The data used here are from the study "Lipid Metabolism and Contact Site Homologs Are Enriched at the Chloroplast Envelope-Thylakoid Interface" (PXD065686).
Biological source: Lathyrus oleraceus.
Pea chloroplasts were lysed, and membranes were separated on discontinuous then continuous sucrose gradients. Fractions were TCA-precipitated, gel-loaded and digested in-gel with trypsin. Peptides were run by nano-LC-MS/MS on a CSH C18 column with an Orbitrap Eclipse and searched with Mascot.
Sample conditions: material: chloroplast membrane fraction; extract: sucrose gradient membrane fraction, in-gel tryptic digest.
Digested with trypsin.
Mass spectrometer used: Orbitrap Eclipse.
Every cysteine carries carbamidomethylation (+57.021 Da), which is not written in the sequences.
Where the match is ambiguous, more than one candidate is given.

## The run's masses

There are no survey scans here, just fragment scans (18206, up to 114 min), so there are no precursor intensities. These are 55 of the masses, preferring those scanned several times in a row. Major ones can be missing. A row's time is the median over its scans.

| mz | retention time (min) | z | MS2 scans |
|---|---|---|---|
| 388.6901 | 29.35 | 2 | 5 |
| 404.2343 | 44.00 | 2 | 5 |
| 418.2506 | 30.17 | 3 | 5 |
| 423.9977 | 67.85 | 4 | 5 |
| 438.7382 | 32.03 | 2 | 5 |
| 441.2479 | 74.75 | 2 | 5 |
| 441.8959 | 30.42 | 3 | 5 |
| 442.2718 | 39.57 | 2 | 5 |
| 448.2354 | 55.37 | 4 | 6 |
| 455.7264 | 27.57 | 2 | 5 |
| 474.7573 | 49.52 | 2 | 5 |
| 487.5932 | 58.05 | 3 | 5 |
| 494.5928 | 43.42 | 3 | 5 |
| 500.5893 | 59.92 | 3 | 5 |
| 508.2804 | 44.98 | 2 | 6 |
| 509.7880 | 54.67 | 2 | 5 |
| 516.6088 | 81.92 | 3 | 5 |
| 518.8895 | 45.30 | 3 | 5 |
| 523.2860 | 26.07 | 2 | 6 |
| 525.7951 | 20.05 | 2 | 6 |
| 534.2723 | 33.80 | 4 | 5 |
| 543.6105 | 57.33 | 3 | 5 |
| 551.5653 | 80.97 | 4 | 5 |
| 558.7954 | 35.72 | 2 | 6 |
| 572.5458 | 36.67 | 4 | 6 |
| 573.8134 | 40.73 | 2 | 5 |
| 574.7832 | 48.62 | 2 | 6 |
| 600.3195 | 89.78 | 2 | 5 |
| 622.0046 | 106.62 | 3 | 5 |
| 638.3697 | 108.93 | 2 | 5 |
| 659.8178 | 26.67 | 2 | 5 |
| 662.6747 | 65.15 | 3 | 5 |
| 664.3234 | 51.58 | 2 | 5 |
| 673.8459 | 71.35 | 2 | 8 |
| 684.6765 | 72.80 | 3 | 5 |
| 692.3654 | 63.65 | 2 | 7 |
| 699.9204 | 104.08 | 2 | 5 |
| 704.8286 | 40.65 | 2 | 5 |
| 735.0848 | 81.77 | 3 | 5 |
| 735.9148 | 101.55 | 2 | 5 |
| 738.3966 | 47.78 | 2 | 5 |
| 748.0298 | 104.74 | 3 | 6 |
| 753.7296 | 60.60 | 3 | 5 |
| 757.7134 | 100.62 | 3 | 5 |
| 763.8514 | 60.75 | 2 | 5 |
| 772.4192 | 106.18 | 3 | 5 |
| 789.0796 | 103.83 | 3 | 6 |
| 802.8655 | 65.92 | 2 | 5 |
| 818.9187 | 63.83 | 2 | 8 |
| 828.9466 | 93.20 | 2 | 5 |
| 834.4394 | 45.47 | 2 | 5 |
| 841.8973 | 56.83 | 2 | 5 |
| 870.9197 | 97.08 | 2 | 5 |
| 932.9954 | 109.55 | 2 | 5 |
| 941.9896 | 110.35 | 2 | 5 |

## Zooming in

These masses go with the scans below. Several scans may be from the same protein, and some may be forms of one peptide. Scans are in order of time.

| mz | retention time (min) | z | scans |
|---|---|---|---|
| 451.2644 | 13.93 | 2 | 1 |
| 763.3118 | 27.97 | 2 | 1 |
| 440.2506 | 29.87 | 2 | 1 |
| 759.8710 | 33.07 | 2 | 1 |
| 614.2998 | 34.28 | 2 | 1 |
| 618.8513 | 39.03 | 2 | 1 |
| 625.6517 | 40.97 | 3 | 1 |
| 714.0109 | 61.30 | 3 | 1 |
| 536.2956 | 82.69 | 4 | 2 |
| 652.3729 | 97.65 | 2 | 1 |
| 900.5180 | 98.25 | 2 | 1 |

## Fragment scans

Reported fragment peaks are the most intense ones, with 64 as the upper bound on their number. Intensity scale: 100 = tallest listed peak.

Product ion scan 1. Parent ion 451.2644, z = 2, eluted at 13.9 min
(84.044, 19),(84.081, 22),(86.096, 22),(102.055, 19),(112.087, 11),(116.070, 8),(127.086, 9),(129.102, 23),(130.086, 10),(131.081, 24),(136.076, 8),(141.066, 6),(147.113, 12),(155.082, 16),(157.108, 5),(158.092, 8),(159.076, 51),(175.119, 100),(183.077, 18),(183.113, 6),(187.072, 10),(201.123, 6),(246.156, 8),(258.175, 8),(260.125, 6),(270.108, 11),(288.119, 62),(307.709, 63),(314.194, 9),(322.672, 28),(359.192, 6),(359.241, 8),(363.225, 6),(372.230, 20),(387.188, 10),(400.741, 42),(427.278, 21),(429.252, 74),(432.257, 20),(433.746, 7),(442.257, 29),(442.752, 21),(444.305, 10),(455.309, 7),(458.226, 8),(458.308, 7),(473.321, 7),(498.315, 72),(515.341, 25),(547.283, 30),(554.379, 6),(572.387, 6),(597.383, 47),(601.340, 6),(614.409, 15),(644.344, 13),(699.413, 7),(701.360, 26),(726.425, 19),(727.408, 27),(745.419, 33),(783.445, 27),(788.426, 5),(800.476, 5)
Annotation: 175.12: y1 +R | 444.31: y3 +LR | 515.34: y4 +A | 258.18: y4++ | 614.41: y5 +V | 307.71: y5++ | 372.23: y6++ +E | 800.48: y7 +G | 400.74: y7++ | 159.08: b2 +TG | 288.12: b3 +E | 387.19: b4 +V | 458.23: b5 +A | 727.41: b7 +LR | 157.11: y1-H2O | 158.09: y1-NH3 | 314.19: y2-NH3 | 427.28: y3-NH3 | 498.32: y4-NH3 | 597.38: y5-NH3 | 726.43: y6-NH3 | 363.23: y6-H2O++ | 783.45: y7-NH3 | 141.07: b2-H2O | 270.11: b3-H2O | 131.08: a2 | 260.13: a3 | 359.19: a4 | 699.41: a7 | 442.26: precursor-H2O++ | 442.75: precursor-NH3++ | 187.07: internal-GE | 84.04: E-H2O immonium | 86.10: L/I immonium | 102.06: E immonium | 112.09: R-NH3 immonium
Rank 1: TGEVALRR
P(correct): 99%

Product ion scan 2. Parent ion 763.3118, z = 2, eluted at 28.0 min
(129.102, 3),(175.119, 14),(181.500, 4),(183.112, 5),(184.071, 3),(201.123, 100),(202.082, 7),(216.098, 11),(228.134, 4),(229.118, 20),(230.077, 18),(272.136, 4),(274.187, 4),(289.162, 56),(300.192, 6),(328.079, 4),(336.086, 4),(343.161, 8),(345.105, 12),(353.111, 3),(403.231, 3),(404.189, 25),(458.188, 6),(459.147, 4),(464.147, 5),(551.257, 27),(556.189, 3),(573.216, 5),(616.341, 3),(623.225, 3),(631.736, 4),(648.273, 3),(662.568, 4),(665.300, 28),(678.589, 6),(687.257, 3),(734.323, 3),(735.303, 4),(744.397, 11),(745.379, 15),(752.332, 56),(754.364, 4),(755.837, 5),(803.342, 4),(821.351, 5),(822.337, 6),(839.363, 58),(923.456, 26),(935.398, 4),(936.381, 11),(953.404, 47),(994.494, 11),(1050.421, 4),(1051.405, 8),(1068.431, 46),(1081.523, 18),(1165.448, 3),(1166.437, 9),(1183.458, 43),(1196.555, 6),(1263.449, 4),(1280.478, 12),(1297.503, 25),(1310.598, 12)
Annotation: 175.12: y1 +R | 289.16: y2 +N | 404.19: y3 +D | 551.26: y4 +F | 665.30: y5 +N | 752.33: y6 +S | 839.36: y7 +S | 953.40: y8 +N | 1068.43: y9 +D | 1183.46: y10 +D | 1297.50: y11 +N | 229.12: b2 +DI | 343.16: b3 +N | 458.19: b4 +D | 573.22: b5 +D | 687.26: b6 +N | 272.14: y2-NH3 | 648.27: y5-NH3 | 734.32: y6-H2O | 735.30: y6-NH3 | 821.35: y7-H2O | 822.34: y7-NH3 | 935.40: y8-H2O | 936.38: y8-NH3 | 1050.42: y9-H2O | 1051.41: y9-NH3 | 1165.45: y10-H2O | 1166.44: y10-NH3 | 1280.48: y11-NH3 | 556.19: b5-NH3 | 201.12: a2 | 184.07: internal-NS-H2O | 202.08: internal-NS | 228.13: internal-IN | 230.08: internal-ND | 345.11: internal-NDD | 459.15: internal-NDDN
Rank 1: DINDDNSSNFDNR
P(correct): 99%

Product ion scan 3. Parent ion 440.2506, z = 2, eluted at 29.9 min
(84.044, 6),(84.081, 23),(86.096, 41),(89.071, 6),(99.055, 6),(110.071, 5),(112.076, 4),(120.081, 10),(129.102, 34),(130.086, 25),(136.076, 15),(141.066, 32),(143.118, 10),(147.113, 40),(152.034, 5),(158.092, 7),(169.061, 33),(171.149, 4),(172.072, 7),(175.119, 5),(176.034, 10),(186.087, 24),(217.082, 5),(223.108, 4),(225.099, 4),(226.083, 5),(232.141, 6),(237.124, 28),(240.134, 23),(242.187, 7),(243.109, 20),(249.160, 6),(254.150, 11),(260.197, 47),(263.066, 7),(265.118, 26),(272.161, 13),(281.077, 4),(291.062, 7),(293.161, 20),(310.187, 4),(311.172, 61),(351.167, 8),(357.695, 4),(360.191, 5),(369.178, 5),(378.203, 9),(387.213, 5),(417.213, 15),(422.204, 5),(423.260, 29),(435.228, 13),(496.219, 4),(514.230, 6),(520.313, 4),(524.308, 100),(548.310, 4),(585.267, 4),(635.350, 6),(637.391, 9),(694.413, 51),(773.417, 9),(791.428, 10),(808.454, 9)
Annotation: 147.11: y1 +K | 260.20: y2 +L | 423.26: y3 +Y | 524.31: y4 +T | 637.39: y5 +I | 694.41: y6 +G | 808.45: y7 +N | 186.09: b2 +AN | 243.11: b3 +G | 129.10: y1-H2O | 130.09: y1-NH3 | 242.19: y2-H2O | 791.43: y7-NH3 | 169.06: b2-NH3 | 225.10: b3-H2O | 226.08: b3-NH3 | 158.09: a2 | 172.07: internal-NG | 237.12: internal-TY-CO | 254.15: internal-GIT-H2O | 265.12: internal-TY | 272.16: internal-GIT | 360.19: internal-ITY-H2O | 378.20: internal-ITY | 84.08: K-NH3 immonium | 86.10: L/I immonium | 136.08: Y immonium
Rank 1: ANGITYLK
P(correct): 99%

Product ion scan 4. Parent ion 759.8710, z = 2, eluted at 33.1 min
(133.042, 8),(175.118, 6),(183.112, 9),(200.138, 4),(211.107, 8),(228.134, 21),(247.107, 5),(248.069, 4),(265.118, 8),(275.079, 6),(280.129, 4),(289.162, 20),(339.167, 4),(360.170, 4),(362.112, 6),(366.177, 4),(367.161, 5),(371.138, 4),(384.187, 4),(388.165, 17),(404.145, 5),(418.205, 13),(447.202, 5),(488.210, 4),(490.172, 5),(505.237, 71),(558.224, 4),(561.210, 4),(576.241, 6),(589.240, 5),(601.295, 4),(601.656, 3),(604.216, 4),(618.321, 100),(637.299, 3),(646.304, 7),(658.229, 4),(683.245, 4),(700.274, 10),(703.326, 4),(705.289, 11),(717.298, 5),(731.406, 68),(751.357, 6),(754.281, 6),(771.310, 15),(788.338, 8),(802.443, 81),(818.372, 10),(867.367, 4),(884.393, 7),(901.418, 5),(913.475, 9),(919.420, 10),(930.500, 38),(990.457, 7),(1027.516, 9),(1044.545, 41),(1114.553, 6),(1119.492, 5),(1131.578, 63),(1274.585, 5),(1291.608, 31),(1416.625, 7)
Annotation: 175.12: y1 +R | 289.16: y2 +N | 418.21: y3 +E | 505.24: y4 +S | 618.32: y5 +L | 731.41: y6 +I | 802.44: y7 +A | 930.50: y8 +Q | 1044.55: y9 +N | 1131.58: y10 +S | 1291.61: y11 +C | 646.30: y11++ | 703.33: y12++ +N | 228.13: b2 +LN | 388.17: b3 +C | 589.24: b5 +SN | 717.30: b6 +Q | 788.34: b7 +A | 901.42: b8 +I | 488.21: y4-NH3 | 601.30: y5-NH3 | 913.48: y8-NH3 | 1027.52: y9-NH3 | 1114.55: y10-NH3 | 1274.59: y11-NH3 | 637.30: y11-H2O++ | 211.11: b2-NH3 | 371.14: b3-NH3 | 700.27: b6-NH3 | 771.31: b7-NH3 | 884.39: b8-NH3 | 200.14: a2 | 360.17: a3 | 751.36: precursor-NH3++ | 248.07: internal-CS | 275.08: internal-NC | 362.11: internal-NCS | 490.17: internal-CSNQ | 133.04: C(cam) immonium
Rank 1: LNCSNQAILSENR
P(correct): 99%

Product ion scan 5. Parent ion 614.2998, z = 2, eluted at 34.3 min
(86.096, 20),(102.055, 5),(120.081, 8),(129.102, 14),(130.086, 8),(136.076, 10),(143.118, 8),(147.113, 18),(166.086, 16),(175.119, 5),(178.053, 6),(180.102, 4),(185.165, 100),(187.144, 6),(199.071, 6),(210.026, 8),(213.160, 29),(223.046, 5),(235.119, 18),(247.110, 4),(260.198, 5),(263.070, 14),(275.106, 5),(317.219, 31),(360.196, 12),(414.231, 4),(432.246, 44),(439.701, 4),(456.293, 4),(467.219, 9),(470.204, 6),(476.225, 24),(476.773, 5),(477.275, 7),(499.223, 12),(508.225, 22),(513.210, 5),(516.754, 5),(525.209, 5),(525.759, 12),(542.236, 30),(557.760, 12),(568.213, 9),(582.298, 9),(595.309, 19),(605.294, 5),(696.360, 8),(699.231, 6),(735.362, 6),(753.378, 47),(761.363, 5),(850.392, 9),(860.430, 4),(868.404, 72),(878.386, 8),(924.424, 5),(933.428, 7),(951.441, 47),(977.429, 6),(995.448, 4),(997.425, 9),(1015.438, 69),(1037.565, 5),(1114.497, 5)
Annotation: 147.11: y1 +K | 260.20: y2 +I | 317.22: y3 +G | 432.25: y4 +N[Deamidated] | 595.31: y5 +Y | 696.36: y6 +T | 753.38: y7 +G | 868.40: y8 +D | 1015.44: y9 +M[Oxidation] | 508.23: y9++ | 557.76: y10++ +V | 213.16: b2 +LV | 360.20: b3 +M[Oxidation] | 129.10: y1-H2O | 130.09: y1-NH3 | 735.36: y7-H2O | 850.39: y8-H2O | 951.44: y9-CH4SO | 997.43: y9-H2O | 476.23: y9-CH4SO++ | 499.22: y9-H2O++ | 525.76: y10-CH4SO++ | 185.17: a2 | 582.30: precursor-CH4SO++ | 605.29: precursor-H2O++ | 247.11: internal-VM[Oxidation] | 263.07: internal-M[Oxidation]D | 86.10: L/I immonium | 136.08: Y immonium
Rank 1: LVM[Oxidation]DGTYN[Deamidated]GIK
P(correct): 99%

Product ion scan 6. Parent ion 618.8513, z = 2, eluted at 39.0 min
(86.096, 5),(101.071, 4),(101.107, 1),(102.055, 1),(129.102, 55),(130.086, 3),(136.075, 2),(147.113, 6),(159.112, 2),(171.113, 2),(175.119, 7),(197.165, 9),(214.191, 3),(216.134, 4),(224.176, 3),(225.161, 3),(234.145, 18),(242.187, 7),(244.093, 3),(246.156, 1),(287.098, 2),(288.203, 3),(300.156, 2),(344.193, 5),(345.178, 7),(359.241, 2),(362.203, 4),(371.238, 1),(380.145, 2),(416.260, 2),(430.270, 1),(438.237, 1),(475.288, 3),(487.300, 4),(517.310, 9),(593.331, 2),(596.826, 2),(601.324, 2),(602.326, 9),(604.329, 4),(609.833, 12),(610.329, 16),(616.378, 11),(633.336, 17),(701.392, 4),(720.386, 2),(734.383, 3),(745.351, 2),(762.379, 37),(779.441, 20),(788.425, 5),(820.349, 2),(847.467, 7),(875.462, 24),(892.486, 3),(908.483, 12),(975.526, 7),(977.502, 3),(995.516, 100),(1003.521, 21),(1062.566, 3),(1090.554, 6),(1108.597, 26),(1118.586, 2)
Annotation: 175.12: y1 +R | 288.20: y2 +L | 416.26: y3 +Q | 517.31: y4 +T | 616.38: y5 +V | 779.44: y6 +Y | 908.48: y7 +E | 995.52: y8 +S | 1108.60: y9 +I | 242.19: b2 +KI | 720.39: b6 | 977.50: y8-H2O | 224.18: b2-H2O | 225.16: b2-NH3 | 101.11: a1 | 214.19: a2 | 380.15: internal-SEY | 86.10: L/I immonium | 101.07: Q immonium | 102.06: E immonium | 136.08: Y immonium
Rank 1: KISEYVTQLR
P(correct): 99%
Likely interfering peptide: RLTFDEIQSK (2+, m/z 618.83): 147.11: y1 | 234.15: y2 | 362.20: y3 | 371.24: b3 | 475.29: y4 | 604.33: y5 | 633.34: b5 | 762.38: b6 | 875.46: b7 | 1003.52: b8 | 1090.55: b9

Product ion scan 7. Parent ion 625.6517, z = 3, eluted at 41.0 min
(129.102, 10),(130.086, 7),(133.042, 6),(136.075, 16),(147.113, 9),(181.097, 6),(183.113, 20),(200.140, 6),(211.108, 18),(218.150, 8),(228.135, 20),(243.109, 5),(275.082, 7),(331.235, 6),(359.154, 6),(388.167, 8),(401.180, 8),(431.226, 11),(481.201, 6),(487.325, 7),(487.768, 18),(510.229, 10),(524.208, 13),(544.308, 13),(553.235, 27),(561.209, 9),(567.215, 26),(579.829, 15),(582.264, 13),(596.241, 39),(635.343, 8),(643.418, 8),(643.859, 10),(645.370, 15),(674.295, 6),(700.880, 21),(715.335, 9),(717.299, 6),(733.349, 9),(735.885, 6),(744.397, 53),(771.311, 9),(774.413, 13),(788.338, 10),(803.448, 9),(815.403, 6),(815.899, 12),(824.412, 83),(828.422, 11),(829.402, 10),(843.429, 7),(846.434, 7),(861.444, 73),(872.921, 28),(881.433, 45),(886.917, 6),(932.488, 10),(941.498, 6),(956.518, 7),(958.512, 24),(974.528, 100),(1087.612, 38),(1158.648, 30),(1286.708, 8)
Against scan 4, this peptide measures about 356.21 Da heavier. Recurring here: that scan's b2, b3, b6 and b7. Shifted by that mass: scan 4's y2 to 645.37 (y5 here), y3 to 774.41 (y6 here), y4 to 861.44 (y7 here), y5 to 974.53 (y8 here), y6 to 1087.61 (y9 here).
Annotation: 147.11: y1 +K | 645.37: y5 | 774.41: y6 +E | 861.44: y7 +S | 431.23: y7++ | 974.53: y8 +L | 487.77: y8++ | 1087.61: y9 +I | 544.31: y9++ | 1158.65: y10 +A | 579.83: y10++ | 1286.71: y11 +Q | 643.86: y11++ | 700.88: y12++ +N | 744.40: y13++ +S | 824.41: y14++ +C | 881.43: y15++ +N | 228.14: b2 +LN | 388.17: b3 +C | 717.30: b6 +SNQ | 788.34: b7 +A | 129.10: y1-H2O | 130.09: y1-NH3 | 843.43: y7-H2O | 956.52: y8-H2O | 635.34: y11-NH3++ | 735.89: y13-NH3++ | 815.40: y14-H2O++ | 815.90: y14-NH3++ | 872.92: y15-NH3++ | 211.11: b2-NH3 | 771.31: b7-NH3 | 200.14: a2 | 243.11: internal-NQ | 275.08: internal-NC | 401.18: internal-SNQA | 133.04: C(cam) immonium
Rank 1: LNCSNQAILSENRLDK
P(correct): 99%

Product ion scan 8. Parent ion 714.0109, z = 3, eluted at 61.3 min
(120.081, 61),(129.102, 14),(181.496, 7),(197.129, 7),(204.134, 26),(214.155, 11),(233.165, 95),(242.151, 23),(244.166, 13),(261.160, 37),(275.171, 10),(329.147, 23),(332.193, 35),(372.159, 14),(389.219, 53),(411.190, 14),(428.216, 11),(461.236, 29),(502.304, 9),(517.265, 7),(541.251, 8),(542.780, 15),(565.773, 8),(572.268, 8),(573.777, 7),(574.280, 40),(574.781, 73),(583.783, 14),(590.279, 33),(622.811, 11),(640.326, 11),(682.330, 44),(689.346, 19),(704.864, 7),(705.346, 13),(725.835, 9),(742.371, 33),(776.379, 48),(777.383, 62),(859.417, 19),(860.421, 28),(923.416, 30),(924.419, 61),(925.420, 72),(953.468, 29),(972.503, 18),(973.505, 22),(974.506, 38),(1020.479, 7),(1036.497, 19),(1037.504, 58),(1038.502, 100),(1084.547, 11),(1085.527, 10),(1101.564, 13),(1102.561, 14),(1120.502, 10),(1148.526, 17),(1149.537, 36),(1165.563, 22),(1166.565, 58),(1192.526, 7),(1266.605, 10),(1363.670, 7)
Annotation: 244.17: y2 +PK | 517.27: y5 +SGE | 742.37: y7 +PQ | 953.47: y9 +PN | 1266.61: y12 +PTD | 1363.67: y13 +P | 682.33: y13++ | 725.84: y14++ +S | 777.38: b8 | 129.10: y1-H2O | 329.15: b4-H2O | 428.22: b5-H2O | 120.08: F immonium
Rank 1: SSATVPFSPPTDPNPQSGEPK
P(correct): 90%

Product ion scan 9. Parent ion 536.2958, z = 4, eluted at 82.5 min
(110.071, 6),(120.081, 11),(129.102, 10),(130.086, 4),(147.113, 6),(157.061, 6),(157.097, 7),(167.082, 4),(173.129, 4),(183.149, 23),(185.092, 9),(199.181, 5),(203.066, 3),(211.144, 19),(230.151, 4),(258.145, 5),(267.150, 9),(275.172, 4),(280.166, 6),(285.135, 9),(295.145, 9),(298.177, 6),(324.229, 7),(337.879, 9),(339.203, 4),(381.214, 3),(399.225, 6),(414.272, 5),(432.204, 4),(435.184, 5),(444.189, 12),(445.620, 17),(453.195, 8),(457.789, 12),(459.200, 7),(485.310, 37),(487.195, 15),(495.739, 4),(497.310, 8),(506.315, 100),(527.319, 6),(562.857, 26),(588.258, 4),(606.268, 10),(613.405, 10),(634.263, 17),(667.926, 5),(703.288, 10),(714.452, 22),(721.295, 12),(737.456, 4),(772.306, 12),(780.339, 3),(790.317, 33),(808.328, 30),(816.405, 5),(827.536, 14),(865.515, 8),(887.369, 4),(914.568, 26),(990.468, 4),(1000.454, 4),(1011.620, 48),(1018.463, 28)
Annotation: 147.11: y1 +K | 275.17: y2 +Q | 485.31: y4 +PL | 613.41: y5 +K | 714.45: y6 +T | 827.54: y7 +L | 414.27: y7++ | 914.57: y8 +S | 457.79: y8++ | 1011.62: y9 +P | 506.32: y9++ | 337.88: y9+++ | 562.86: y10++ +I | 667.93: y12++ +PI | 445.62: y12+++ | 203.07: b2 +SD | 487.20: b4 +FH | 634.26: b5 +F | 721.30: b6 +S | 808.33: b7 +S | 453.20: b8++ +P | 1018.46: b9 +I | 129.10: y1-H2O | 130.09: y1-NH3 | 258.15: y2-NH3 | 497.31: y9-H2O++ | 703.29: b6-H2O | 790.32: b7-H2O | 887.37: b8-H2O | 444.19: b8-H2O++ | 1000.45: b9-H2O | 459.20: a4 | 606.27: a5 | 780.34: a7 | 990.47: a9 | 157.10: internal-SP-CO | 167.08: internal-SP-H2O | 183.15: internal-PI-CO | 185.09: internal-SP | 211.14: internal-PI | 230.15: internal-TK | 280.17: internal-SPI-H2O | 285.14: internal-FH | 298.18: internal-SPI | 324.23: internal-PII | 339.20: internal-PLQ | 399.23: internal-PSLT | 432.20: internal-FHF | 527.32: internal-PSLTK | 110.07: H immonium | 120.08: F immonium
Rank 1: SDFHFSSPIIPSLTKPLQK
P(correct): 99%

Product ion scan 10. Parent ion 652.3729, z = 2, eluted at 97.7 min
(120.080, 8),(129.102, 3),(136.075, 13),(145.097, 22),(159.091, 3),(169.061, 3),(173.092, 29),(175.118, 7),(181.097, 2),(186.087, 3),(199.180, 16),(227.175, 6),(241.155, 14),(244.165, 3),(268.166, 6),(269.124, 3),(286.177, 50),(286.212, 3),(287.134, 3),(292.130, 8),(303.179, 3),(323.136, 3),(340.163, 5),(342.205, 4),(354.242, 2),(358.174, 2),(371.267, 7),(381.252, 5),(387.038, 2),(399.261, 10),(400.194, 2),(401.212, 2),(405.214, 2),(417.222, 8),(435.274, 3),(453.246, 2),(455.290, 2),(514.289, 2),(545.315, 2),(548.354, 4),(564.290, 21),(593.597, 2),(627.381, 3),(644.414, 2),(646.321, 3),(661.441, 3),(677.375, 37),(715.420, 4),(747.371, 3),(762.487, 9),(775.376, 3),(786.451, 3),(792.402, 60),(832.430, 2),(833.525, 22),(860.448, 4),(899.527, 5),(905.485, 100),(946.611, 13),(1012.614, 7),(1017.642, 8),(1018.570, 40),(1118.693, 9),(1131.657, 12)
Annotation: 175.12: y1 +R | 303.18: y2 +Q | 417.22: y3 +N | 564.29: y4 +F | 677.38: y5 +I | 792.40: y6 +D | 905.49: y7 +L | 453.25: y7++ | 1018.57: y8 +I | 1131.66: y9 +L | 173.09: b2 +TA | 286.18: b3 +L | 399.26: b4 +I | 400.19: y3-NH3 | 775.38: y6-NH3 | 268.17: b3-H2O | 381.25: b4-H2O | 145.10: a2 | 371.27: a4 | 199.18: internal-LI-CO | 227.18: internal-LI | 342.21: internal-ILD | 455.29: internal-LILD | 120.08: F immonium
Rank 1: TALILDIFNQR
P(correct): 99%

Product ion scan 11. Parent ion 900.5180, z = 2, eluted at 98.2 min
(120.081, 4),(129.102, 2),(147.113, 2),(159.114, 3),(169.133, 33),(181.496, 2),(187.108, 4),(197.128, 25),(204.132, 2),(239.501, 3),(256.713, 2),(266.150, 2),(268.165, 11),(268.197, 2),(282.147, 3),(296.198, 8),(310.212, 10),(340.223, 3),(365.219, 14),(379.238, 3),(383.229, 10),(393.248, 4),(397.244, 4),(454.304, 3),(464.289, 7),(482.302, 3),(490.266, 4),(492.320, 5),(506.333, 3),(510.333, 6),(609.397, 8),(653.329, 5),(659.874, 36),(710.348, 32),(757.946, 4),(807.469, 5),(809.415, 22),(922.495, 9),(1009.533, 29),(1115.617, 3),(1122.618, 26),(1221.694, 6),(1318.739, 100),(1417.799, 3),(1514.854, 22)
Annotation: 147.11: y1 +K | 204.13: y2 +G | 490.27: y5 +TNA | 653.33: y6 +Y | 710.35: y7 +G | 809.42: y8 +V | 922.50: y9 +L | 1009.53: y10 +S | 1122.62: y11 +I | 1221.69: y12 +V | 1318.74: y13 +P | 659.87: y13++ | 1417.80: y14 +V | 1514.85: y15 +P | 757.95: y15++ | 807.47: y16++ +V | 187.11: b2 +VS | 383.23: b4 +VP | 482.30: b5 +V | 129.10: y1-H2O | 268.17: b3-H2O | 365.22: b4-H2O | 464.29: b5-H2O | 159.11: a2 | 454.30: a5 | 169.13: internal-VP-CO | 197.13: internal-VP | 296.20: internal-VPV | 310.21: internal-PVI | 393.25: internal-VPVP | 397.24: internal-PVIS | 506.33: internal-PVPVI | 510.33: internal-PVISL | 609.40: internal-PVISLV
Rank 1: VSVPVPVISLVGYTNAGK
P(correct): 99%

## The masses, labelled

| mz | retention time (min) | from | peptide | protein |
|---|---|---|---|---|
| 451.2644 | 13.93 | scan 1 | TGEVALRR | Cytochrome P450 monooxygenase 37 (A0A9D5AVA3) |
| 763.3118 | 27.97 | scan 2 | DINDDNSSNFDNR | Hflx-type G domain-containing protein (A0A9D4VZB2) |
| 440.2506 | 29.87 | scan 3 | ANGITYLK | Clp R domain-containing protein (A0A9D5BJT6) |
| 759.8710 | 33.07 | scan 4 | LNCSNQAILSENR | Cytochrome P450 monooxygenase 37 (A0A9D5AVA3) |
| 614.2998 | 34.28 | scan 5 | LVM[Oxidation]DGTYN[Deamidated]GIK | Cytochrome P450 monooxygenase 37 (A0A9D5AVA3) |
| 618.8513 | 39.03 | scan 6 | KISEYVTQLR | Ferritin (A0A9D4W0Q4) |
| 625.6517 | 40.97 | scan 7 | LNCSNQAILSENRLDK | Cytochrome P450 monooxygenase 37 (A0A9D5AVA3) |
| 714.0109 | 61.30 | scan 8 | SSATVPFSPPTDPNPQSGEPK | Clp R domain-containing protein (A0A9D5BJT6) |
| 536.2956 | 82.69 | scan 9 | SDFHFSSPIIPSLTKPLQK | Clp R domain-containing protein (A0A9D5BJT6) |
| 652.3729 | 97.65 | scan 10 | TALILDIFNQR | Hflx-type G domain-containing protein (A0A9D4VZB2) |
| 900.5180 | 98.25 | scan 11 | VSVPVPVISLVGYTNAGK | Hflx-type G domain-containing protein (A0A9D4VZB2) |

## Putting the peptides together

- Scans 1, 4, 5 and 7: 4 peptides of Cytochrome P450 monooxygenase 37 (KIW84_044339, A0A9D5AVA3). These scans cover residues 104-111 and 289-315 of its 436 residues.
- Scans 2, 10 and 11: 3 peptides of Hflx-type G domain-containing protein (KIW84_060161, A0A9D4VZB2). These scans cover residues 100-112, 226-236 and 314-331 of its 544 residues.
- Scans 3, 8 and 9: 3 peptides of Clp R domain-containing protein (KIW84_013161, A0A9D5BJT6). These scans cover residues 70-90, 143-150 and 162-180 of its 249 residues.